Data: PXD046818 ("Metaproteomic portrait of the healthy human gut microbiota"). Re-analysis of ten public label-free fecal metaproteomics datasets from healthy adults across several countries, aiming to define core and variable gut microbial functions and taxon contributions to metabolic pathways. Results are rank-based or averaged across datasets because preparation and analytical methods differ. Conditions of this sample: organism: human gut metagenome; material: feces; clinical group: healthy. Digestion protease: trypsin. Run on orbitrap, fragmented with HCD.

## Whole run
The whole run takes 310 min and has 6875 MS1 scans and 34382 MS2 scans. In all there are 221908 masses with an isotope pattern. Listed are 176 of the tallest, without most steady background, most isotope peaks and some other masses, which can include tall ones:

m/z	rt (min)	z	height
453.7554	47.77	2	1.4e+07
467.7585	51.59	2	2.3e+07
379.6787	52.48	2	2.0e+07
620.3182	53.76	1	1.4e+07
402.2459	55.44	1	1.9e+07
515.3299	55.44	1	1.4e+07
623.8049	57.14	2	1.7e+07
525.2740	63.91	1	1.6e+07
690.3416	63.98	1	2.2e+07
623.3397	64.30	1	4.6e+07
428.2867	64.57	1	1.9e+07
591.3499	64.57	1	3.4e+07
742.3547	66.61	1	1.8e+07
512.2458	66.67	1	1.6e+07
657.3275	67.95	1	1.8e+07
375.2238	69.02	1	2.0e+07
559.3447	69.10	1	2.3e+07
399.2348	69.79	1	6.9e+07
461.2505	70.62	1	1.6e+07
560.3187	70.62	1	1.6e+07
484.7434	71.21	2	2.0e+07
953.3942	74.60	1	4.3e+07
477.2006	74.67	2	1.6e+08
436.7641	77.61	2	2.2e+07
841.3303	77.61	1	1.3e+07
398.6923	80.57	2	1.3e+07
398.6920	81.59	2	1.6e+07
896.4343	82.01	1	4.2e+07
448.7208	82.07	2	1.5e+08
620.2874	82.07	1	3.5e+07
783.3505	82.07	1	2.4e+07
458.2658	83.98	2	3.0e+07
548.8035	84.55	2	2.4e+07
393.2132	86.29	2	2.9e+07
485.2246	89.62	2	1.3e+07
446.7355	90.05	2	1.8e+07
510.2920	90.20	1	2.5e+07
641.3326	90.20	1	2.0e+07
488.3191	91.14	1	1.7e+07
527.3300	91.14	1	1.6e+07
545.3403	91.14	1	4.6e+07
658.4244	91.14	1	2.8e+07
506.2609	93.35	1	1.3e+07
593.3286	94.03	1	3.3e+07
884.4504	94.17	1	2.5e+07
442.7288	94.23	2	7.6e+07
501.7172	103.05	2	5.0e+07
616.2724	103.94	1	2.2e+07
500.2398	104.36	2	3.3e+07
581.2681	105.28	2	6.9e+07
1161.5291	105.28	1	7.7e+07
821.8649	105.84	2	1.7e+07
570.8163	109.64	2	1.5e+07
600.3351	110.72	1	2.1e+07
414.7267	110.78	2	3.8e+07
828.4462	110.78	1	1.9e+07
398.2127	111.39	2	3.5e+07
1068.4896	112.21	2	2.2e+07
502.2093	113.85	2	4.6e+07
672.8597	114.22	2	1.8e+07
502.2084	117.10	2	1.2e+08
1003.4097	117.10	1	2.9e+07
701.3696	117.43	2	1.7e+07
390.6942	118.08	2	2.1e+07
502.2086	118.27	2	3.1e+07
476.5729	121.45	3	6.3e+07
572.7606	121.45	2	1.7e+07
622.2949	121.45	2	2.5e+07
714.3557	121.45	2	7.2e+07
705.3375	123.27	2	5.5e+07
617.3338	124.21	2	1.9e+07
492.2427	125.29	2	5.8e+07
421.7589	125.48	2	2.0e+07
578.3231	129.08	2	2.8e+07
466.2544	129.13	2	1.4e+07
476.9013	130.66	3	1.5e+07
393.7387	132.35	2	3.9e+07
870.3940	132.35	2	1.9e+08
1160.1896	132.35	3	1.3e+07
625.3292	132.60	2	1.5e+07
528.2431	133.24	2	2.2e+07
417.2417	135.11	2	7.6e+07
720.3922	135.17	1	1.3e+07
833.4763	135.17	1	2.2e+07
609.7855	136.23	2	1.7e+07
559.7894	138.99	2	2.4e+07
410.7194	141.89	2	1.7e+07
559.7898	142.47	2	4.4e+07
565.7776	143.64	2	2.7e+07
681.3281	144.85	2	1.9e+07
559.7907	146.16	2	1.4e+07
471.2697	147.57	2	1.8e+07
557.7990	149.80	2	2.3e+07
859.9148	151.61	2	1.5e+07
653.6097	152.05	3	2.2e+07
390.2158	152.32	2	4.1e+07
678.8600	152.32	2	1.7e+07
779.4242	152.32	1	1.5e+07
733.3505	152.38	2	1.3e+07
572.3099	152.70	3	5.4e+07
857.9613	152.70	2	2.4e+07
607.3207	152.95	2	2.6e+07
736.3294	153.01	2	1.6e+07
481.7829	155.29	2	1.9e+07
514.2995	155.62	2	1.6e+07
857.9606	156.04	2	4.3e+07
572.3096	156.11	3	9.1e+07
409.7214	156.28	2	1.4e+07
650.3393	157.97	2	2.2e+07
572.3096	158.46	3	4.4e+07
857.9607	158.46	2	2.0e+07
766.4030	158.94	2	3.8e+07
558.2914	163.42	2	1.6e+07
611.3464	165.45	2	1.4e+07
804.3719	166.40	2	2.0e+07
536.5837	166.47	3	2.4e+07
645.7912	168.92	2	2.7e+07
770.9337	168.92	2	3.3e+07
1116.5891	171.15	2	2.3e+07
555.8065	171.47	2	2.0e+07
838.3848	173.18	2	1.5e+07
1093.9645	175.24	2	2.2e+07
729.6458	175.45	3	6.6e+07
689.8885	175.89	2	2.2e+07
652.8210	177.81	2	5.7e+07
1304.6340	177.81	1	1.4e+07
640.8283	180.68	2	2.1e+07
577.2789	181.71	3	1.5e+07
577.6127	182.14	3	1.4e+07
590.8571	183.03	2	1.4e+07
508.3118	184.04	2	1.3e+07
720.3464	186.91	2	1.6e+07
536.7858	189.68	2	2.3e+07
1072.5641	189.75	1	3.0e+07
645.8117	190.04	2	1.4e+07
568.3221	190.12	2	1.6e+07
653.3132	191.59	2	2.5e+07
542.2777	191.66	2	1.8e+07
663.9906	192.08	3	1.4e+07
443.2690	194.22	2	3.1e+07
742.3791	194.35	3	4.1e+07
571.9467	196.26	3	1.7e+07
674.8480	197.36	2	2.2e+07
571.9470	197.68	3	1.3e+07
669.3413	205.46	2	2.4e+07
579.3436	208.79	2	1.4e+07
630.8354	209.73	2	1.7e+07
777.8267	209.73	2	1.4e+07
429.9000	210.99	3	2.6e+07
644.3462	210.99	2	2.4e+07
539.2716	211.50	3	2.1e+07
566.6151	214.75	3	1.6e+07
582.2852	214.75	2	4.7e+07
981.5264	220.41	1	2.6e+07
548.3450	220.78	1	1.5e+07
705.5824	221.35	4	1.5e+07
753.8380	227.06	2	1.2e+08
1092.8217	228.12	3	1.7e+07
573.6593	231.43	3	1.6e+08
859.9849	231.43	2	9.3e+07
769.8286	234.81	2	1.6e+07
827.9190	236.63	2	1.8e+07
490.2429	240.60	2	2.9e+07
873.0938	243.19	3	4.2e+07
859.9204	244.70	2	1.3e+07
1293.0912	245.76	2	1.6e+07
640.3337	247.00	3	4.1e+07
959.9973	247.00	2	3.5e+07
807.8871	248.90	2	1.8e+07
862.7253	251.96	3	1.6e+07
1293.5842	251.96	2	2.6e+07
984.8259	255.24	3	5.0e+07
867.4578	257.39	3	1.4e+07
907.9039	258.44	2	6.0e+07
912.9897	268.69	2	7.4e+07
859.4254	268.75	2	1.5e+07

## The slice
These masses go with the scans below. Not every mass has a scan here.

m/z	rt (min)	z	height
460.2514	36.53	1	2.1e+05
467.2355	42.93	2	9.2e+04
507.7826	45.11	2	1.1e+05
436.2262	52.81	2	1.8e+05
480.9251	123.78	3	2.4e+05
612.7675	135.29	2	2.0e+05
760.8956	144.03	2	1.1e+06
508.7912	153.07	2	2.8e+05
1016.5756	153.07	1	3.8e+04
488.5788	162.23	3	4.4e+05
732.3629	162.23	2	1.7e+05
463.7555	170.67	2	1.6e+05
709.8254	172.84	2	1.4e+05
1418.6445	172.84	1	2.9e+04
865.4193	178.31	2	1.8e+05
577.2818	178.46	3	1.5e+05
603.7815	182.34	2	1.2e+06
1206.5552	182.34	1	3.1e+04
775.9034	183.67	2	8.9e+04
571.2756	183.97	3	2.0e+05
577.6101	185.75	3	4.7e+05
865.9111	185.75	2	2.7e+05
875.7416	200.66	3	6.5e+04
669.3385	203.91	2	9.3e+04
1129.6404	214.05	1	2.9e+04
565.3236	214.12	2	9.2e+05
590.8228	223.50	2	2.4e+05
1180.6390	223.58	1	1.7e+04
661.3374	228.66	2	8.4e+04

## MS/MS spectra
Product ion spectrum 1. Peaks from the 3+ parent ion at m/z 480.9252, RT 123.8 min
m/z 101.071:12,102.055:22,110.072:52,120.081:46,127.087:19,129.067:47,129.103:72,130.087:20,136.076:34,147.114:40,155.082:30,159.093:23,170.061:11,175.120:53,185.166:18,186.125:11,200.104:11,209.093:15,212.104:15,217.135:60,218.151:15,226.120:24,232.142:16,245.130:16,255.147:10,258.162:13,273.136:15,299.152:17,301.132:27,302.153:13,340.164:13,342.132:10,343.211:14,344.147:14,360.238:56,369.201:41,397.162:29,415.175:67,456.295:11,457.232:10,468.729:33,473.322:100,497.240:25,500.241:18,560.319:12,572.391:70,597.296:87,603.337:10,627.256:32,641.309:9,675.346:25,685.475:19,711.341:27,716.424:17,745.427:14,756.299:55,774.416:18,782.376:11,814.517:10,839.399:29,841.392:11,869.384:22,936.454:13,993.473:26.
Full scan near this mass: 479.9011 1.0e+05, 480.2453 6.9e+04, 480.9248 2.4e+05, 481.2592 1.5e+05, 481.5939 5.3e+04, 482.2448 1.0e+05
Labelled peaks: y1 +R at 175.120; y3 +GK at 360.238; y4 +L at 473.322; y5 +V at 572.391; y6 +L at 685.475; y7 +E at 814.517; b2 +HY at 301.132; b3 +N at 415.175; b5 +PD at 627.256; b6 +E at 756.299; b7 +L at 869.384; y3-NH3 at 343.211; y4-NH3 at 456.295; b3-H2O at 397.162; a2 at 273.136; a7 at 841.392; internal PDE at 342.132; internal DELV at 457.232; Imm-E at 102.055; Imm-H at 110.072; Imm-Y at 136.076
Possible sequences: {"HYNPDELVLGKR": "80%", "HYNPDEIVLGKR": "20%"}
The I/L forms fit the peaks equally well.
Another precursor seems to contribute: AGAPFGPGANPMHGR, 3+, precursor 479.57. Ions: b2 at 129.067; b3 at 200.104; y2 at 232.142; y3 at 369.201; y4 at 500.241; y5 at 597.296; y6 at 711.341; y7 at 782.376; y8 at 839.399; y9 at 936.454; y10 at 993.473

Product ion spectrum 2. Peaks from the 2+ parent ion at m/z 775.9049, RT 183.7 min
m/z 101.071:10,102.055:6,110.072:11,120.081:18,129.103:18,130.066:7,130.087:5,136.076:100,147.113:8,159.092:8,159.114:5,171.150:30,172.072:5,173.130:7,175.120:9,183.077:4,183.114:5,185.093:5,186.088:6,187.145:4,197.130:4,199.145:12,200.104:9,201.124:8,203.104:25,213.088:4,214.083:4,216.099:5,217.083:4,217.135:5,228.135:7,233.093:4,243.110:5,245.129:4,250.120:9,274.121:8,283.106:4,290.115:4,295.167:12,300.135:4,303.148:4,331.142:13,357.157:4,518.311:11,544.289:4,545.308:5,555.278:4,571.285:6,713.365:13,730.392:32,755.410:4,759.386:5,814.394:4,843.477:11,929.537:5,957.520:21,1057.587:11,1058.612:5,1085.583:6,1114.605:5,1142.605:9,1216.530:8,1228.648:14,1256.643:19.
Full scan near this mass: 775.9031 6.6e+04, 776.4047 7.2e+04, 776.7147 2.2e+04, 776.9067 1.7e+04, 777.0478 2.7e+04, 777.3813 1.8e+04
Labelled peaks: y2 +YL at 295.167; b2 +VV at 199.145; b4 +YR at 518.311; b6 +PD at 730.392; b7 +I at 843.477; b8 +N at 957.520; b9 +Q at 1085.583; b10 +G at 1142.605; b11 +N at 1256.643; b6-NH3 at 713.365; a2 at 171.150; a9 at 1057.587; a10 at 1114.605; a11 at 1228.648; internal GN at 172.072; internal PD-CO at 185.093; internal QG at 186.088; internal PD at 213.088; internal IN at 228.135; internal NQ at 243.110; internal NQG at 300.135; Imm-Q at 101.071; Imm-Y at 136.076
Possible sequences: {"VVYRPDINQGNYL": "99%"}

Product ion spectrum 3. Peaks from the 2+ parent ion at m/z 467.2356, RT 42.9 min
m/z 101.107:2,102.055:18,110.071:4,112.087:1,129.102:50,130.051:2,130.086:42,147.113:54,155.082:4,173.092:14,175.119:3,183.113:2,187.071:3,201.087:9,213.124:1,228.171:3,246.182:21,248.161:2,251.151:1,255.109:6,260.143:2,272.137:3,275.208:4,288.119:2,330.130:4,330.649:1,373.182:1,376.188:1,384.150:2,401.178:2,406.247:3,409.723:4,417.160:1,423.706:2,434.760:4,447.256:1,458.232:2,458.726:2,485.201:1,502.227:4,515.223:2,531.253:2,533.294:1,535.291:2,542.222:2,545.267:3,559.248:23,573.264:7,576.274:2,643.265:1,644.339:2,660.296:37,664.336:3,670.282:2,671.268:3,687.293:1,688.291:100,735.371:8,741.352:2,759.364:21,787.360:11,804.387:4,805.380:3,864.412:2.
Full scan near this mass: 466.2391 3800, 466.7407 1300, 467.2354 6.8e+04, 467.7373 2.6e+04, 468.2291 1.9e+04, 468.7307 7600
Labelled peaks: y1 +K at 147.113; y2 +V at 246.182; y5 +TGE at 533.294; y7++ +RE at 409.723; b2 +DR at 272.137; b3 +E at 401.178; b4 +T at 502.227; b5 +G at 559.248; b6 +E at 688.291; b7 +V at 787.360; y1-H2O at 129.102; y1-NH3 at 130.086; y2-H2O at 228.171; b2-NH3 at 255.109; b3-NH3 at 384.150; b4-NH3 at 485.201; b5-NH3 at 542.222; b6-H2O at 670.282; b6-NH3 at 671.268; a3 at 373.182; a5 at 531.253; a6 at 660.296; a7 at 759.364; p-H2O++ at 458.232; p-NH3++ at 458.726; internal GE at 187.071; internal ETG at 288.119; internal ETGE at 417.160; Imm-K at 101.107; Imm-E at 102.055; Imm-R-NH3 at 112.087
Possible sequences: {"DRETGEVK": "99%"}

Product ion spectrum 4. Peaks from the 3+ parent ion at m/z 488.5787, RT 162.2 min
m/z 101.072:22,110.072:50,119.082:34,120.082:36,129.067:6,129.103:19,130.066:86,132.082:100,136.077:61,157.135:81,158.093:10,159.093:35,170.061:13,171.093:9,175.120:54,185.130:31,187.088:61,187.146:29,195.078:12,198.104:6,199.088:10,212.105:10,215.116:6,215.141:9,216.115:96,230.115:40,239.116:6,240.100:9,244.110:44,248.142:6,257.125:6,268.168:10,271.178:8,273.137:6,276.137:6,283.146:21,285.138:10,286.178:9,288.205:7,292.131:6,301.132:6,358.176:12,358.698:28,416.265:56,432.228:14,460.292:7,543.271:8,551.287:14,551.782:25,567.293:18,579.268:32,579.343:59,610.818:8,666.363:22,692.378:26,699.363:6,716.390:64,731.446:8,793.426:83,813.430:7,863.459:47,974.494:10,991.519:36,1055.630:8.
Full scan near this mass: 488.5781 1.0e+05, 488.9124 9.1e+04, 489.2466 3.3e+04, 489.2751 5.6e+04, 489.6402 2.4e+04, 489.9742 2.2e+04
Labelled peaks: y1 +R at 175.120; y2 +I at 288.205; y4 +GA at 416.265; y6 +HY at 716.390; y6++ at 358.698; y7 +F at 863.459; y8 +Q at 991.519; y10++ +TQ at 610.818; b2 +GW at 244.110; y1-NH3 at 158.093; y2-NH3 at 271.178; y6-NH3 at 699.363; y8-NH3 at 974.494; y9-NH3++ at 551.782; a2 at 216.115; internal GA at 129.067; internal AI-CO at 157.135; internal AI at 185.130; internal TQ-H2O at 212.105; internal TQ at 230.115; internal QF-CO at 248.142; internal QQ at 257.125; internal HY-CO at 273.137; internal QF at 276.137; internal FH at 285.138; internal YGA at 292.131; internal HY at 301.132; internal TQQ at 358.176; Imm-Q at 101.072; Imm-H at 110.072; Imm-F at 120.082; Imm-Y at 136.077; Imm-W at 159.093
Possible sequences: {"GWTQQFHYGAIR": "99%"}

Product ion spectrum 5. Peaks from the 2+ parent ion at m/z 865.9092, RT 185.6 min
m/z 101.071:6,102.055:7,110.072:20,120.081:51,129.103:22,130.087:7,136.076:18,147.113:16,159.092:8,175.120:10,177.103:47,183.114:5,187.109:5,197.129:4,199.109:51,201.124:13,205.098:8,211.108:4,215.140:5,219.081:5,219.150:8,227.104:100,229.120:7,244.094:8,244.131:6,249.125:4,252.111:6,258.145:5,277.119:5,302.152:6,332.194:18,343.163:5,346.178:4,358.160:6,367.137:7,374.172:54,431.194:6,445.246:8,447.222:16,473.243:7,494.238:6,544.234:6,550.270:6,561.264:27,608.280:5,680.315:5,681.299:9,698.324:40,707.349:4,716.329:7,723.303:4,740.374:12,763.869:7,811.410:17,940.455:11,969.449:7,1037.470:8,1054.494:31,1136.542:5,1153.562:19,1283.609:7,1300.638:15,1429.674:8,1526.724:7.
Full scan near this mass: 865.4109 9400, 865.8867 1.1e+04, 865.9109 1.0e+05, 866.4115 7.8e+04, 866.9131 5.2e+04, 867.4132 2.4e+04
Labelled peaks: y1 +K at 147.113; y3 +GQ at 332.194; y4 +N(deam) at 447.222; y5 +N at 561.264; y6 +H at 698.324; y7 +L at 811.410; y8 +E at 940.455; y9 +N at 1054.494; y10 +V at 1153.562; y11 +F at 1300.638; y12 +E at 1429.674; y13 +P at 1526.724; y13++ at 763.869; b2 +GF at 205.098; b3 +P at 302.152; b4 +E at 431.194; y1-H2O at 129.103; y1-NH3 at 130.087; y2-NH3 at 258.145; y5-NH3 at 544.234; y6-NH3 at 681.299; y9-NH3 at 1037.470; y10-NH3 at 1136.542; y11-NH3 at 1283.609; a2 at 177.103; internal PE-CO at 199.109; internal PE at 227.104; internal NE at 244.094; internal EF-CO at 249.125; internal HN at 252.111; internal EF at 277.119; internal VNE at 343.163; internal HNN(deam) at 367.137; internal FPE at 374.172; internal PEFV at 473.243; internal NELH at 494.238; internal PEFVNE at 716.329; Imm-Q at 101.071; Imm-E at 102.055; Imm-H at 110.072; Imm-F at 120.081
Possible sequences: {"GFPEFVNELHNN(deam)GQK": "99%"}

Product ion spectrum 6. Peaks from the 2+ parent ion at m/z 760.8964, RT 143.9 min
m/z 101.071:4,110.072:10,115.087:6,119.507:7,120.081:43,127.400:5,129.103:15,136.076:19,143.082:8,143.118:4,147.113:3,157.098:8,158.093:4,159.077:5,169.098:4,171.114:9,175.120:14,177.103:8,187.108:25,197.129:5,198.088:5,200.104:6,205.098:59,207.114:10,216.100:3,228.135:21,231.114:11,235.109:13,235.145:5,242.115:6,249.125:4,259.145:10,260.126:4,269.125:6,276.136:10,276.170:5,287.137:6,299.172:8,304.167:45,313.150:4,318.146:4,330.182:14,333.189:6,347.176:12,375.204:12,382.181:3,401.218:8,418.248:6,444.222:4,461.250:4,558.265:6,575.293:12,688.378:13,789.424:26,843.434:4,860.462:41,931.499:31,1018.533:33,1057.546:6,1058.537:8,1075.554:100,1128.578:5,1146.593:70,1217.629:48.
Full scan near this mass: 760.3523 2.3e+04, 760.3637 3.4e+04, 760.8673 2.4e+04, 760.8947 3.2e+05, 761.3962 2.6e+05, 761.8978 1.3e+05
Labelled peaks: y1 +R at 175.120; y2 +T at 276.170; y3 +G at 333.189; y4 +Q at 461.250; y5 +N at 575.293; y6 +L at 688.378; y7 +T at 789.424; y8 +A at 860.462; y9 +A at 931.499; y10 +S at 1018.533; y11 +G at 1075.554; y12 +A at 1146.593; y13 +A at 1217.629; b2 +FG at 205.098; b3 +V at 304.167; b4 +A at 375.204; y1-NH3 at 158.093; y2-NH3 at 259.145; y4-NH3 at 444.222; y5-NH3 at 558.265; y8-NH3 at 843.434; y11-H2O at 1057.546; y12-H2O at 1128.578; a2 at 177.103; internal AA-CO at 115.087; internal GV-CO at 129.103; internal AA at 143.082; internal VA-CO at 143.118; internal GV at 157.098; internal SA at 159.077; internal VA at 171.114; internal AGS-H2O at 198.088; internal AAG at 200.104; internal AGS at 216.100; internal LN at 228.135; internal QGT-H2O at 269.125; internal QGT at 287.137; internal GVAA at 299.172; Imm-Q at 101.071; Imm-F at 120.081
Possible sequences: {"FGVAAGSAATLNQGTR": "99%"}

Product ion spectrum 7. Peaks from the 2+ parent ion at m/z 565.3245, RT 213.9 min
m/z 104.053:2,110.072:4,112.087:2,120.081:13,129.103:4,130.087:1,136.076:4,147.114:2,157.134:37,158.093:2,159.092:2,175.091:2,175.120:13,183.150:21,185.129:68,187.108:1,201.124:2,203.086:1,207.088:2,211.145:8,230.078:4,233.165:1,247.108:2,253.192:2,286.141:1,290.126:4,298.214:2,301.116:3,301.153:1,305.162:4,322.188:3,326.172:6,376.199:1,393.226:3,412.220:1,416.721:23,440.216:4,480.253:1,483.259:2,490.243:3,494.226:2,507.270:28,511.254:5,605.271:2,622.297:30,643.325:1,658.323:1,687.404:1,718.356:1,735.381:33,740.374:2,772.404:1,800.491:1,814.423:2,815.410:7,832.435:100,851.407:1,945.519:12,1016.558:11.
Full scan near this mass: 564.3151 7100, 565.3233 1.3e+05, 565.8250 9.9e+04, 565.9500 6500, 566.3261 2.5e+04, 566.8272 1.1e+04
Labelled peaks: y1 +R at 175.120; y2 +F at 322.188; y3 +A at 393.226; y4 +N at 507.270; y5 +D at 622.297; y6 +L at 735.381; y7 +P at 832.435; y7++ at 416.721; y8 +L at 945.519; y9 +A at 1016.558; b2 +IA at 185.129; b3 +L at 298.214; y1-NH3 at 158.093; y2-NH3 at 305.162; y3-NH3 at 376.199; y4-NH3 at 490.243; y5-NH3 at 605.271; y6-NH3 at 718.356; y7-H2O at 814.423; y7-NH3 at 815.410; a2 at 157.134; internal LP-CO at 183.150; internal LP at 211.145; internal DN at 230.078; internal DNA at 301.116; internal PLD at 326.172; internal PLDN at 440.216; internal PLDNA at 511.254; internal PLDNAF at 658.323; Imm-R-NH3 at 112.087; Imm-F at 120.081
Possible sequences: {"IALPLDNAFR": "99%"}

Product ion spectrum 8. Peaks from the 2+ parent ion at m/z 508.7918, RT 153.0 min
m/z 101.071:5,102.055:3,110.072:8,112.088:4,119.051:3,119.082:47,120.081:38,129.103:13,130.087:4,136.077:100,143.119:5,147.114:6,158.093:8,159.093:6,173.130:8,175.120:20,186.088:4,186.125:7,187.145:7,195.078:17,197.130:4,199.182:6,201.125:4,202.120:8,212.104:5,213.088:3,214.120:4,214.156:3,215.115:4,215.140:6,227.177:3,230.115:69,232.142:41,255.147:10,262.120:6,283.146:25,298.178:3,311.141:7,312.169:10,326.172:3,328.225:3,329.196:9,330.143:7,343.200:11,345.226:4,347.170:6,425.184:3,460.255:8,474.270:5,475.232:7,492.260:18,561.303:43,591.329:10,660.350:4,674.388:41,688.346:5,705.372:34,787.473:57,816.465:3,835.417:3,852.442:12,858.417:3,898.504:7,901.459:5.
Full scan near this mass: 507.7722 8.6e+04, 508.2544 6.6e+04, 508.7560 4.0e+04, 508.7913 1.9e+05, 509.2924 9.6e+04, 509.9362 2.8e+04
Labelled peaks: y1 +R at 175.120; y2 +G at 232.142; y3 +D at 347.170; y4 +I at 460.255; y5 +T at 561.303; y6 +I at 674.388; y7 +L at 787.473; b2 +TQ at 230.115; b3 +L at 343.200; y1-NH3 at 158.093; y2-NH3 at 215.115; y3-NH3 at 330.143; y8-NH3 at 898.504; b2-H2O at 212.104; b2-NH3 at 213.088; b3-NH3 at 326.172; a2 at 202.120; internal IT-CO at 187.145; internal IT-H2O at 197.130; internal LI-CO at 199.182; internal IT at 215.140; internal LI at 227.177; internal LIT at 328.225; Imm-Q at 101.071; Imm-R-NH3 at 112.088
Possible sequences: {"TQLITIDGR": "99%"}
Another precursor seems to contribute: YFNVYGPR, 2+, precursor 508.25. Ions: b2 at 311.141; y3 at 329.196; b3 at 425.184; y4 at 492.260; y5 at 591.329; y6 at 705.372; y7 at 852.442

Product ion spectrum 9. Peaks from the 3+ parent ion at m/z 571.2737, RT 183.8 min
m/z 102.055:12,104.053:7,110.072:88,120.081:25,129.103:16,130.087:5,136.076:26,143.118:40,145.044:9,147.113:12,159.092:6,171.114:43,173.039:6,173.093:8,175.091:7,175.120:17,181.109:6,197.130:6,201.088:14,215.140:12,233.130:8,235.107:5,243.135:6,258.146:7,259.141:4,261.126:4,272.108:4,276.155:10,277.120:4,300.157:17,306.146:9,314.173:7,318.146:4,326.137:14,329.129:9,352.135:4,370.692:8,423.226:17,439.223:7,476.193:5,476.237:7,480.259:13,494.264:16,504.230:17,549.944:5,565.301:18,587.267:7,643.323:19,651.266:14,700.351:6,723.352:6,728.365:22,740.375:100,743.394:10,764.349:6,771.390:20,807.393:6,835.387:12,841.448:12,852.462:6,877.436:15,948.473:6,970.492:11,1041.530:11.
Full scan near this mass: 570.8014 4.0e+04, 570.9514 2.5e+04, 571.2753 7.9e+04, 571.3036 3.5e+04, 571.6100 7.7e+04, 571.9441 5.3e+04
Labelled peaks: y1 +R at 175.120; y4 +GFT at 480.259; y5 +Y at 643.323; y6 +P at 740.375; y6++ at 370.692; y7 +H at 877.436; y7++ at 439.223; y8 +A at 948.473; b6 at 651.266; b7 +L at 764.349; b8 +A at 835.387; y2-NH3 at 259.141; y6-NH3 at 723.352; a8 at 807.393; internal PY-CO at 233.130; internal PY at 261.126; internal GFT at 306.146; internal PYG at 318.146; Imm-M at 104.053; Imm-H at 110.072; Imm-F at 120.081; Imm-Y at 136.076
Possible sequences: {"(fo)-MGVGFMLAHPYGFTR": "75%"}

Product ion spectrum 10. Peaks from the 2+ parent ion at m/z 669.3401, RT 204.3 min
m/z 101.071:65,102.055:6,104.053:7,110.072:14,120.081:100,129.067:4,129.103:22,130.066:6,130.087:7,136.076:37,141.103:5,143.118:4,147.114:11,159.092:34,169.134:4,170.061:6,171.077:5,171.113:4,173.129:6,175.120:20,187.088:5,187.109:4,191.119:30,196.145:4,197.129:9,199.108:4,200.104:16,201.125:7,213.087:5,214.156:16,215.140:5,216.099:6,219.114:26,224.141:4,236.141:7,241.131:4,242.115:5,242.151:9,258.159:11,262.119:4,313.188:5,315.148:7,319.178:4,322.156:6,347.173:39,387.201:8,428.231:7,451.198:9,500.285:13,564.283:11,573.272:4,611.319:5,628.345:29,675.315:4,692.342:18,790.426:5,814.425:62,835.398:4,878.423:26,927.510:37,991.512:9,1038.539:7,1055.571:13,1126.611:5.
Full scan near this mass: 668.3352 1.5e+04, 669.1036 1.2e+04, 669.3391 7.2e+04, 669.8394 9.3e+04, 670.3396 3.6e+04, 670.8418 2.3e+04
Labelled peaks: y1 +R at 175.120; y2 +M(ox) at 322.156; y3 +E at 451.198; y4 +I at 564.283; y5 +Q at 692.342; y6 +W at 878.423; y7 +L at 991.512; b2 +FA at 219.114; b3 +Q at 347.173; y2-CH4SO at 258.159; y3-CH4SO at 387.201; y4-CH4SO at 500.285; y5-CH4SO at 628.345; y5-NH3 at 675.315; y6-CH4SO at 814.425; y7-CH4SO at 927.510; y8-CH4SO at 1055.571; y9-CH4SO at 1126.611; a2 at 191.119; a3 at 319.178; internal AQL at 313.188; internal QLW at 428.231; Imm-Q at 101.071; Imm-E at 102.055; Imm-M at 104.053; Imm-F at 120.081; Imm-W at 159.092
Possible sequences: {"FAQLWQIEM(ox)R": "99%"}

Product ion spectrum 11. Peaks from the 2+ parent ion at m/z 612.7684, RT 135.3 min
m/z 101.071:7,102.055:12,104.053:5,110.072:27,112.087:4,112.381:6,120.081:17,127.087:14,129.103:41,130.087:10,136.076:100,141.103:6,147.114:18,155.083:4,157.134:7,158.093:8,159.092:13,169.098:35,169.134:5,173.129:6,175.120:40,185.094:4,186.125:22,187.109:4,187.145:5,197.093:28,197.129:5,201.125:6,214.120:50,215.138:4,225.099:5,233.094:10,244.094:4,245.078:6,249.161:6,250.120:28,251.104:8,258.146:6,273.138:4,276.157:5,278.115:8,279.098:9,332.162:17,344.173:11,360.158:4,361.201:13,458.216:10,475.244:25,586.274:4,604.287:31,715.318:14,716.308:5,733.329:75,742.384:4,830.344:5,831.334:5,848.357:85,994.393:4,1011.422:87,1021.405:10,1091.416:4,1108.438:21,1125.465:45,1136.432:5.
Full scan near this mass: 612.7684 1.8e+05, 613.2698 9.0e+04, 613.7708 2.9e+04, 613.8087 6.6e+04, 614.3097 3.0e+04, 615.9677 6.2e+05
Labelled peaks: y1 +R at 175.120; y2 +W at 361.201; y3 +N at 475.244; y4 +E at 604.287; y5 +E at 733.329; y6 +D at 848.357; y7 +Y at 1011.422; y8 +N at 1125.465; b2 +VN at 214.120; y1-NH3 at 158.093; y2-NH3 at 344.173; y3-NH3 at 458.216; y4-H2O at 586.274; y5-H2O at 715.318; y5-NH3 at 716.308; y6-H2O at 830.344; y6-NH3 at 831.334; y7-NH3 at 994.393; y8-NH3 at 1108.438; b2-NH3 at 197.093; b3-NH3 at 360.158; a2 at 186.125; internal EN at 244.094; internal DE at 245.078; internal NY-CO at 250.120; internal YD-CO at 251.104; internal NY at 278.115; internal YD at 279.098; Imm-E at 102.055; Imm-R-NH3 at 112.087; Imm-Y at 136.076; Imm-W at 159.092
Possible sequences: {"VNYDEENWR": "99%"}

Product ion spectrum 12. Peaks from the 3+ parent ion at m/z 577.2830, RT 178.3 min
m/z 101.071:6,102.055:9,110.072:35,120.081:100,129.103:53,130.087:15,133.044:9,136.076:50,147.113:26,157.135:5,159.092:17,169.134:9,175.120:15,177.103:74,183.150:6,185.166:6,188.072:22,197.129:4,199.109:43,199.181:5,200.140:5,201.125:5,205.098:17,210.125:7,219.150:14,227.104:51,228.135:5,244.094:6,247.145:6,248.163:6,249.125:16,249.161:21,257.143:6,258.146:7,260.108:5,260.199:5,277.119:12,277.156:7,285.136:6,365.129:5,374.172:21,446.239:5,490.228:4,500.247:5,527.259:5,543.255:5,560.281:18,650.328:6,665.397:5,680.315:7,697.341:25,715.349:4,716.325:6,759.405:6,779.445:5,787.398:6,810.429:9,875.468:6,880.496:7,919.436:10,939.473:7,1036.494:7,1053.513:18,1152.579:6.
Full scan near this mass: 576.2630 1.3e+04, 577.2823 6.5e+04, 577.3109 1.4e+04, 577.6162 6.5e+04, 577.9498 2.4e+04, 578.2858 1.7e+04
Compared with scan 5, the neutral mass is about 0.98 Da lighter. Recurring here: scan 5's b2 and y1. Moved by the same mass: that scan's y4 to 446.239, y5 to 560.281, y6 to 697.341, y7 to 810.429, y8 to 939.473.
Labelled peaks: y1 +K at 147.113; y4 +NGQ at 446.239; y5 +N at 560.281; y6 +H at 697.341; y7 +L at 810.429; y8 +E at 939.473; y9 +N at 1053.513; y9++ at 527.259; y10 +V at 1152.579; y11++ +F at 650.328; b2 +GF at 205.098; y1-H2O at 129.103; y1-NH3 at 130.087; y2-NH3 at 258.146; y5-NH3 at 543.255; y6-NH3 at 680.315; y9-NH3 at 1036.494; a2 at 177.103; internal PE-CO at 199.109; internal FV-CO at 219.150; internal PE at 227.104; internal NE at 244.094; internal FV at 247.145; internal EF-CO at 249.125; internal EF at 277.119; internal FPE at 374.172; internal EFVN at 490.228; internal PEFVNE at 716.325; Imm-Q at 101.071; Imm-E at 102.055; Imm-H at 110.072; Imm-F at 120.081
Possible sequences: {"GFPEFVNELHNNGQK": "99%"}

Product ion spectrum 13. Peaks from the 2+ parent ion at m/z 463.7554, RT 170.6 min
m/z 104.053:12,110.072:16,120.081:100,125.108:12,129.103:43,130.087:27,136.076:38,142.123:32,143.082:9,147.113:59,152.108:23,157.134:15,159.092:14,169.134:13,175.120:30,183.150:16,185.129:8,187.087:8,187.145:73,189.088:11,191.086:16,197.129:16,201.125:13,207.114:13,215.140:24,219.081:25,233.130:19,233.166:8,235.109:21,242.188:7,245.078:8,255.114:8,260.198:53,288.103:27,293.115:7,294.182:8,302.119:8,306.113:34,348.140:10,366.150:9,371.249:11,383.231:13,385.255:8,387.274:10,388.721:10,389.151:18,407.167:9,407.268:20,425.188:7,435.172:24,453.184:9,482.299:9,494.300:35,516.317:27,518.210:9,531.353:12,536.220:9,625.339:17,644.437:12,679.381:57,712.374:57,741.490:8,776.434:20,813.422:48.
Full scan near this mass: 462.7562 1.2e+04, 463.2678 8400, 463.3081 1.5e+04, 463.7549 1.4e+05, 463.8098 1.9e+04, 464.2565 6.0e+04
Labelled peaks: y1 +K at 147.113; y2 +L at 260.198; y3 +F at 407.268; y4 +S at 494.300; y5 +M at 625.339; y6 +S at 712.374; y7 +T at 813.422; b2 +LT at 215.140; y1-H2O at 129.103; y1-NH3 at 130.087; y2-H2O at 242.188; b2-H2O at 197.129; a2 at 187.145; internal TS at 189.088; internal SM-CO at 191.086; internal SF-CO at 207.114; internal SM at 219.081; internal SF at 235.109; internal SMS-H2O at 288.103; internal SMS at 306.113; internal MSF-H2O at 348.140; internal MSF at 366.150; internal SMSF at 453.184; Imm-M at 104.053; Imm-F at 120.081
Possible sequences: {"LTSMSFLK": "99%"}

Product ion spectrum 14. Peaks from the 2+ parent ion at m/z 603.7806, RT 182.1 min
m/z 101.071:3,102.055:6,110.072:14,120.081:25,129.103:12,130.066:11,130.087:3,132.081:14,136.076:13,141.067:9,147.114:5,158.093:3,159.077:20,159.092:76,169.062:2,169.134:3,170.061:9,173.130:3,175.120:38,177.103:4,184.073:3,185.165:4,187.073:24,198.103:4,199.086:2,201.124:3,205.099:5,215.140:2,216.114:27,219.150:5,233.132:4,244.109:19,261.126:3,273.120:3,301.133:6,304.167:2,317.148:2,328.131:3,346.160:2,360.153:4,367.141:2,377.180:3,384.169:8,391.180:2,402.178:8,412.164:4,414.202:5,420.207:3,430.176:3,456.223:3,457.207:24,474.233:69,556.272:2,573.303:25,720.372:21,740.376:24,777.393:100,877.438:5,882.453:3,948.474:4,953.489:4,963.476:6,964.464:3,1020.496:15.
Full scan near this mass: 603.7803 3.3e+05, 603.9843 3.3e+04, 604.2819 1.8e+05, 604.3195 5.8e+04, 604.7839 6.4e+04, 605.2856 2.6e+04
Labelled peaks: y1 +R at 175.120; y3 +SD at 377.180; y4 +P at 474.233; y5 +V at 573.303; y6 +F at 720.372; y7 +G at 777.393; y8 +W at 963.476; y9 +G at 1020.496; b2 +GE at 187.073; b4 +GW at 430.176; y1-NH3 at 158.093; y2-NH3 at 273.120; y3-NH3 at 360.153; y4-H2O at 456.223; y4-NH3 at 457.207; y5-NH3 at 556.272; b2-H2O at 169.062; b4-H2O at 412.164; a2 at 159.077; a4 at 402.178; internal GF-CO at 177.103; internal GF at 205.099; internal GW-CO at 216.114; internal GW at 244.109; internal GWG at 301.133; internal GFV at 304.167; internal WGF at 391.180; Imm-E at 102.055; Imm-F at 120.081; Imm-W at 159.092
Possible sequences: {"GEGWGFVPSDR": "99%"}

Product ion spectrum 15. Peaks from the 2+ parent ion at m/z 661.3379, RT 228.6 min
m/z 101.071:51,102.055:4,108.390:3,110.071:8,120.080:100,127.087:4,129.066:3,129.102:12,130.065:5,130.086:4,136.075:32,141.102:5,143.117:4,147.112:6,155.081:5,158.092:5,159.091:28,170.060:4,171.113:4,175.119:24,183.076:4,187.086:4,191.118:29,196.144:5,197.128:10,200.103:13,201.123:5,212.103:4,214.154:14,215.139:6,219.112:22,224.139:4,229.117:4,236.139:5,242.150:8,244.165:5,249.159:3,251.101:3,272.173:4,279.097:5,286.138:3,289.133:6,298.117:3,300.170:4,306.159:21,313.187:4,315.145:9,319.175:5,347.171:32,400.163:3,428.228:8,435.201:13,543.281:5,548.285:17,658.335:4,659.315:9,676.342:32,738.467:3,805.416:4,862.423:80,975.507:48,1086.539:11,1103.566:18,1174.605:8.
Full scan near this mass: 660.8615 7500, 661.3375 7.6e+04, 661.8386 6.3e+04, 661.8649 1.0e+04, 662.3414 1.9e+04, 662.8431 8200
Compared with scan 10, the neutral mass is about 16.00 Da lighter. The peaks in common include scan 10's b2, b3 and y1. Shifted by that mass: that scan's y2 to 306.159, y3 to 435.201, y4 to 548.285, y5 to 676.342, y6 to 862.423.
Labelled peaks: y1 +R at 175.119; y2 +M at 306.159; y3 +E at 435.201; y4 +I at 548.285; y5 +Q at 676.342; y6 +W at 862.423; y7 +L at 975.507; y8 +Q at 1103.566; y9 +A at 1174.605; b2 +FA at 219.112; b3 +Q at 347.171; y1-NH3 at 158.092; y2-NH3 at 289.133; y5-H2O at 658.335; y5-NH3 at 659.315; y8-NH3 at 1086.539; y8-H2O++ at 543.281; a2 at 191.118; a3 at 319.175; internal AQ at 200.103; internal QL-CO at 214.154; internal QL at 242.150; internal LW-CO at 272.173; internal LW at 300.170; internal AQL at 313.187; internal WQ at 315.145; internal QLW at 428.228; Imm-Q at 101.071; Imm-E at 102.055; Imm-F at 120.080; Imm-W at 159.091
Possible sequences: {"FAQLWQIEMR": "99%"}

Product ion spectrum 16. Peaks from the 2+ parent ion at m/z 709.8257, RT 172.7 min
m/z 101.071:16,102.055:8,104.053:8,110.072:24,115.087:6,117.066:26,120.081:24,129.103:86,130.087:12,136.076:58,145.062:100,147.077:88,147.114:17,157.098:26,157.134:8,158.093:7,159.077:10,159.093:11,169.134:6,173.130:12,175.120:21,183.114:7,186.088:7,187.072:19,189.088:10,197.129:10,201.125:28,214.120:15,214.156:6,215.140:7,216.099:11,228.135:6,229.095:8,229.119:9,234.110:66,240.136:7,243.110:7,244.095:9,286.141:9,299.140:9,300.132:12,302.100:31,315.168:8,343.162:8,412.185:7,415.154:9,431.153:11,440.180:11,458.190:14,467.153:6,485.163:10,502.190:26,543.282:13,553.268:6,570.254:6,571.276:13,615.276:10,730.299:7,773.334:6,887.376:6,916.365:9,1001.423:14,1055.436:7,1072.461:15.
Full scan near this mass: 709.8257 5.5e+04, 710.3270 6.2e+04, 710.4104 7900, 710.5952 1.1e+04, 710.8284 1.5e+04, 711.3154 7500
Labelled peaks: y2 +GA at 147.077; y3 +S at 234.110; b2 +GV at 157.098; b3 +G at 214.120; b4 +E at 343.162; b5 +D at 458.190; b6 +I at 571.276; b8 +SD at 773.334; b10 +GG at 887.376; b11 +N at 1001.423; b12 +A at 1072.461; y3-H2O at 216.099; b5-H2O at 440.180; b6-H2O at 553.268; b12-NH3 at 1055.436; a2 at 129.103; a4 at 315.168; a6 at 543.282; internal GGN at 229.095; internal GNA at 243.110; internal VGE at 286.141; internal GGNA at 300.132; internal GED at 302.100; Imm-E at 102.055
Possible sequences: {"GVGEDISDGGNAISGA": "99%"}

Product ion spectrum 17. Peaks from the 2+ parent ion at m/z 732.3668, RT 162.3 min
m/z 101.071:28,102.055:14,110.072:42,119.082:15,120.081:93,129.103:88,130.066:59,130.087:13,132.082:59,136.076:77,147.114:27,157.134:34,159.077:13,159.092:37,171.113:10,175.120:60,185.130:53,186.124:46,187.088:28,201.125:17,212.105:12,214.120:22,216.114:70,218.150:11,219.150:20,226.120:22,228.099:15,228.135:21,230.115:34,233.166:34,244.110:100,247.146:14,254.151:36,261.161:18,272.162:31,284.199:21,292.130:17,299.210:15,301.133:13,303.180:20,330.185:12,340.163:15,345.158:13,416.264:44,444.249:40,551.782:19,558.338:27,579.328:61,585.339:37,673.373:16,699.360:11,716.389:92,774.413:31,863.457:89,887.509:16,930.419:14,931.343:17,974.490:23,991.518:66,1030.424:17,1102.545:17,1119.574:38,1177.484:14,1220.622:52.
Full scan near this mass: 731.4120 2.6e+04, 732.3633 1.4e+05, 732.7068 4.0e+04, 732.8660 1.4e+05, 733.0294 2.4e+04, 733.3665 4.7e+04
Same neutral mass as scan 4, in a different charge state and at about the same time. The peaks in common include that scan's b2, y1, y4, y6, y7 and y8.
Labelled peaks: y1 +R at 175.120; y4 +GAI at 416.264; y5 +Y at 579.328; y6 +H at 716.389; y7 +F at 863.457; y8 +Q at 991.518; y9 +Q at 1119.574; y10 +T at 1220.622; b2 +GW at 244.110; b3 +T at 345.158; y6-NH3 at 699.360; y8-NH3 at 974.490; y9-NH3 at 1102.545; y9-NH3++ at 551.782; a2 at 216.114; internal AI-CO at 157.134; internal AI at 185.130; internal TQ-H2O at 212.105; internal TQ at 230.115; internal YGA at 292.130; internal HY at 301.133; Imm-Q at 101.071; Imm-H at 110.072; Imm-F at 120.081; Imm-Y at 136.076; Imm-W at 159.092
Possible sequences: {"GWTQQFHYGAIR": "99%"}

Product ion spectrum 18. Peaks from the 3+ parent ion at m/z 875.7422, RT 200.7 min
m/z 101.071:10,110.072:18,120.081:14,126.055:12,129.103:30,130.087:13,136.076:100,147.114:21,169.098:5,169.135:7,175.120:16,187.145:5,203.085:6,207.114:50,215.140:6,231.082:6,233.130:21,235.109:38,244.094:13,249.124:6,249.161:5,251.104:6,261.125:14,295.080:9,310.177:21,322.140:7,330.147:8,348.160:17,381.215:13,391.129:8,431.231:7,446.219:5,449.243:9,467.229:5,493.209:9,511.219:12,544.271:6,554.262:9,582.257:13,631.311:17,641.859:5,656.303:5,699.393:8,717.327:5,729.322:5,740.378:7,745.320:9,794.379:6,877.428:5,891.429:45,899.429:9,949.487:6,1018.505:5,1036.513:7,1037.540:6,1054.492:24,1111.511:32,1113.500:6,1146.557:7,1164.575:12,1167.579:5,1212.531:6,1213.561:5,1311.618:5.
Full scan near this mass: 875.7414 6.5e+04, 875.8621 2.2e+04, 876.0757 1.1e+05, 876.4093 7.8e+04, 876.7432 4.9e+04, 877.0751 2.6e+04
Labelled peaks: y1 +K at 147.114; y2 +Y at 310.177; y3 +A at 381.215; y5 +SY at 631.311; y6 +Y at 794.379; y7 +P at 891.429; y7++ at 446.219; y8 +Y at 1054.492; y9 +I at 1167.579; b2 +AY at 235.109; b4 +LT at 449.243; b6 +IH at 699.393; b8 +SY at 949.487; b9 +S at 1036.513; b10 +Q at 1164.575; b11 +M(ox) at 1311.618; b11++ at 656.303; y1-H2O at 129.103; y1-NH3 at 130.087; b4-H2O at 431.231; b9-H2O at 1018.505; b10-H2O at 1146.557; a2 at 207.114; internal LT-CO at 187.145; internal LT at 215.140; internal YP-CO at 233.130; internal SY at 251.104; internal YP at 261.125; internal M(ox)M(ox) at 295.080; internal SYA at 322.140; internal PYS-H2O at 330.147; internal PYS at 348.160; internal YPYS at 511.219; internal PYSYA at 582.257; internal PYSYAY at 745.320; Imm-Q at 101.071; Imm-H at 110.072; Imm-Y at 136.076
Possible sequences: {"AYLTIHSYSQM(ox)M(ox)IYPYSYAYK": "99%"}

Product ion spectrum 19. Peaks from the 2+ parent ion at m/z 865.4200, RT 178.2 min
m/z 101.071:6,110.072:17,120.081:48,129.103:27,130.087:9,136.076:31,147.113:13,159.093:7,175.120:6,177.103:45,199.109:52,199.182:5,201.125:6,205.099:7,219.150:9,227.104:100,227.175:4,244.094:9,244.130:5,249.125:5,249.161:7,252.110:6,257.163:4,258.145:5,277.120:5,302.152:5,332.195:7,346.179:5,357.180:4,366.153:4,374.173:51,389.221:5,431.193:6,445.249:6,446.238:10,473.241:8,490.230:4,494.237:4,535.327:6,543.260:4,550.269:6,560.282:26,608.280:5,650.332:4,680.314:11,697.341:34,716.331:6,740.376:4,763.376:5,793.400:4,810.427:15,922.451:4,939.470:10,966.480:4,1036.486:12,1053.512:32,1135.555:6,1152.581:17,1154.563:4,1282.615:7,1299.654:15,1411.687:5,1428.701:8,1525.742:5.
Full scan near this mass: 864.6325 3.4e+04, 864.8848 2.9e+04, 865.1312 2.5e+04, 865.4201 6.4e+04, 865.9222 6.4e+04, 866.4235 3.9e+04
The same neutral mass as scan 12, at another charge and at about the same time. Shared peaks include that scan's y4, y5, y6, y7, y8, y9, y10 and y11++.
Labelled peaks: y1 +K at 147.113; y3 +GQ at 332.195; y4 +N at 446.238; y5 +N at 560.282; y6 +H at 697.341; y7 +L at 810.427; y8 +E at 939.470; y9 +N at 1053.512; y10 +V at 1152.581; y11 +F at 1299.654; y11++ at 650.332; y12 +E at 1428.701; y13 +P at 1525.742; y13++ at 763.376; b2 +GF at 205.099; b3 +P at 302.152; b4 +E at 431.193; y1-H2O at 129.103; y1-NH3 at 130.087; y2-H2O at 257.163; y2-NH3 at 258.145; y5-NH3 at 543.260; y6-NH3 at 680.314; y7-NH3 at 793.400; y8-NH3 at 922.451; y9-NH3 at 1036.486; y10-NH3 at 1135.555; y11-NH3 at 1282.615; a2 at 177.103; internal PE-CO at 199.109; internal PE at 227.104; internal NE at 244.094; internal EF-CO at 249.125; internal HN at 252.110; internal EF at 277.120; internal NEL at 357.180; internal HNN at 366.153; internal FPE at 374.173; internal PEFV at 473.241; internal EFVN at 490.230; internal NELH at 494.237; internal PEFVNE at 716.331; Imm-Q at 101.071; Imm-H at 110.072; Imm-F at 120.081
Possible sequences: {"GFPEFVNELHNNGQK": "99%"}

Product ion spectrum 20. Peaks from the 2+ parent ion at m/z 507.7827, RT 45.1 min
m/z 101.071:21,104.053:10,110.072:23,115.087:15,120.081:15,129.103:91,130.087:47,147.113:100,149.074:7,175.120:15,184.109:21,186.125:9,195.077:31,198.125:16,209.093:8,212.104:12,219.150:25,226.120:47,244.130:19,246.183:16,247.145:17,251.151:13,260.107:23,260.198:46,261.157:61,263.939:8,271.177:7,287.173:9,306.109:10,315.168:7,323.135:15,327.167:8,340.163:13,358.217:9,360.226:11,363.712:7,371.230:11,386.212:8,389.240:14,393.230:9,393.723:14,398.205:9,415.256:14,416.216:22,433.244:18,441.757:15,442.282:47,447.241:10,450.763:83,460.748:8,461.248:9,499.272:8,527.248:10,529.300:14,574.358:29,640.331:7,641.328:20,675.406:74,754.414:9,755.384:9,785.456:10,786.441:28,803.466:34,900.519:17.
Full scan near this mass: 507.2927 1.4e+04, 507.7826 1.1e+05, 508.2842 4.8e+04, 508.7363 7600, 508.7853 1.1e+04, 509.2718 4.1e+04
Labelled peaks: y1 +K at 147.113; y2 +I at 260.198; y3 +E at 389.240; y5 +GK at 574.358; y6 +T at 675.406; y7 +Q at 803.466; y8 +P at 900.519; y8++ at 450.763; b2 +NP at 212.104; b3 +Q at 340.163; y1-H2O at 129.103; y1-NH3 at 130.087; y3-H2O at 371.230; y7-H2O at 785.456; y7-NH3 at 786.441; y7-H2O++ at 393.230; y7-NH3++ at 393.723; y8-H2O++ at 441.757; b2-NH3 at 195.077; b3-NH3 at 323.135; a2 at 184.109; p-NH3++ at 499.272; internal GK at 186.125; internal PQ-CO at 198.125; internal PQ at 226.120; internal TGK at 287.173; internal GKE at 315.168; internal PQT at 327.167; internal TGKE at 416.216; internal PQTGKE at 641.328; Imm-Q at 101.071
Possible sequences: {"NPQTGKEIK": "99%"}

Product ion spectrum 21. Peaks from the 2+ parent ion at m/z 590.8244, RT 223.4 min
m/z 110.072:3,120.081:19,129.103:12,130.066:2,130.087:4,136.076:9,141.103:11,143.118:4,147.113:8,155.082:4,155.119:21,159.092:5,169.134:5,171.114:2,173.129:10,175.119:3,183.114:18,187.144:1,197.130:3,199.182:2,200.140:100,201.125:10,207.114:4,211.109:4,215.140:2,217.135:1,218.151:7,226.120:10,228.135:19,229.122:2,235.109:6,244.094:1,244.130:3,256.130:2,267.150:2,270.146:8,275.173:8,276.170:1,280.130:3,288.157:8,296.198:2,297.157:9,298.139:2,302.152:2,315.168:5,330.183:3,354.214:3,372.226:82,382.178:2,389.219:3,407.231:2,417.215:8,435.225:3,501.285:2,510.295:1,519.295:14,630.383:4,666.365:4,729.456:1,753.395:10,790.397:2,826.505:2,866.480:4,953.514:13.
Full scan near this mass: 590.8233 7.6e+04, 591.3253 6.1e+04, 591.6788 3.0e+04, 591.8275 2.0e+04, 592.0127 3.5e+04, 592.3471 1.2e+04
Labelled peaks: y1 +K at 147.113; y2 +A at 218.151; y3 +G at 275.173; y4 +P at 372.226; y5 +F at 519.295; y6 +F at 666.365; y7 +S at 753.395; y8 +L at 866.480; y9 +S at 953.514; b2 +NI at 228.135; b3 +S at 315.168; y1-H2O at 129.103; y1-NH3 at 130.087; y2-NH3 at 201.125; y4-H2O at 354.214; b2-NH3 at 211.109; b3-H2O at 297.157; b3-NH3 at 298.139; a2 at 200.140; internal PG at 155.082; internal SF-CO at 207.114; internal PGA at 226.120; internal SF at 235.109; internal SLS-H2O at 270.146; internal SLS at 288.157; internal FPG at 302.152; internal SFF at 382.178; internal SLSF at 435.225; Imm-F at 120.081
Possible sequences: {"NISLSFFPGAK": "99%"}

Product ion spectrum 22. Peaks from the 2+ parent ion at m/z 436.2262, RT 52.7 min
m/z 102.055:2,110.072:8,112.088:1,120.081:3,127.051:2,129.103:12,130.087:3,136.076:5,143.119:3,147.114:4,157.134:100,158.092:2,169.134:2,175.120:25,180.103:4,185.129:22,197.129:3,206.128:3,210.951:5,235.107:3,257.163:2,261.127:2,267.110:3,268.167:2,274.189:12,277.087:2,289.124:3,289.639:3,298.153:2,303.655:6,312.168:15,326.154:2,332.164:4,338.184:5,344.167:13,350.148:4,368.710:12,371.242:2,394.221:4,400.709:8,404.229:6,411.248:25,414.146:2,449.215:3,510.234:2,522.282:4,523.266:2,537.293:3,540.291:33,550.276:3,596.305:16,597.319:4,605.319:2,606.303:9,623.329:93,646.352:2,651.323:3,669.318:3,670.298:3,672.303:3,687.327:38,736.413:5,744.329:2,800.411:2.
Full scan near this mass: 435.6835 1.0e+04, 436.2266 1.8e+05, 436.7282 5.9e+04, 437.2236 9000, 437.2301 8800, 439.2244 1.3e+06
Labelled peaks: y1 +R at 175.120; y2 +V at 274.189; y3 +H at 411.248; y4 +E at 540.291; y5 +M(ox) at 687.327; y5++ at 344.167; y6 +I at 800.411; y6++ at 400.709; b2 +AI at 185.129; b3 +M(ox) at 332.164; y1-NH3 at 158.092; y2-NH3 at 257.163; y3-NH3 at 394.221; y4-H2O at 522.282; y4-NH3 at 523.266; y5-CH4SO at 623.329; y5-H2O at 669.318; y5-NH3 at 670.298; y5-CH4SO++ at 312.168; y6-CH4SO at 736.413; y6-CH4SO++ at 368.710; b3-CH4SO at 268.167; a2 at 157.134; p-CH4SO++ at 404.229; internal IM(ox) at 261.127; internal EH at 267.110; internal M(ox)E at 277.087; internal M(ox)EH at 414.146; Imm-E at 102.055; Imm-H at 110.072; Imm-R-NH3 at 112.088
Possible sequences: {"AIM(ox)EHVR": "99%"}

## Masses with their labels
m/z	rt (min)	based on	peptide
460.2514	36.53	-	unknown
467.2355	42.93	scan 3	DRETGEVK
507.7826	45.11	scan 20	NPQTGKEIK
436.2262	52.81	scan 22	AIM(ox)EHVR
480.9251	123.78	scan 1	HYNPDELVLGKR (I or L uncertain)
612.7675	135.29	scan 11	VNYDEENWR
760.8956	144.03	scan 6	FGVAAGSAATLNQGTR
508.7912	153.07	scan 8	TQLITIDGR
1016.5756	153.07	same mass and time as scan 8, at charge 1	TQLITIDGR
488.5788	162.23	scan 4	GWTQQFHYGAIR
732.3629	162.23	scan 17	GWTQQFHYGAIR
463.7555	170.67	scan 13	LTSMSFLK
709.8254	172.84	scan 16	GVGEDISDGGNAISGA
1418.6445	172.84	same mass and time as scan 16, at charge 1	GVGEDISDGGNAISGA
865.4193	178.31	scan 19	GFPEFVNELHNNGQK
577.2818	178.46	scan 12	GFPEFVNELHNNGQK
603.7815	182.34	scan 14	GEGWGFVPSDR
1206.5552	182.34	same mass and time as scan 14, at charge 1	GEGWGFVPSDR
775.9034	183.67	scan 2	VVYRPDINQGNYL
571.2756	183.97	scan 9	(fo)-MGVGFMLAHPYGFTR (uncertain)
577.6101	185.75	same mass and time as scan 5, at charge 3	GFPEFVNELHNN(deam)GQK
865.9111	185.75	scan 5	GFPEFVNELHNN(deam)GQK
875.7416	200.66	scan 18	AYLTIHSYSQM(ox)M(ox)IYPYSYAYK
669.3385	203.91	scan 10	FAQLWQIEM(ox)R
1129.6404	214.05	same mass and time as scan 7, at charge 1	IALPLDNAFR
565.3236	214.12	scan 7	IALPLDNAFR
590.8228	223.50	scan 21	NISLSFFPGAK
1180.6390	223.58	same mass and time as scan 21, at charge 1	NISLSFFPGAK
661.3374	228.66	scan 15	FAQLWQIEMR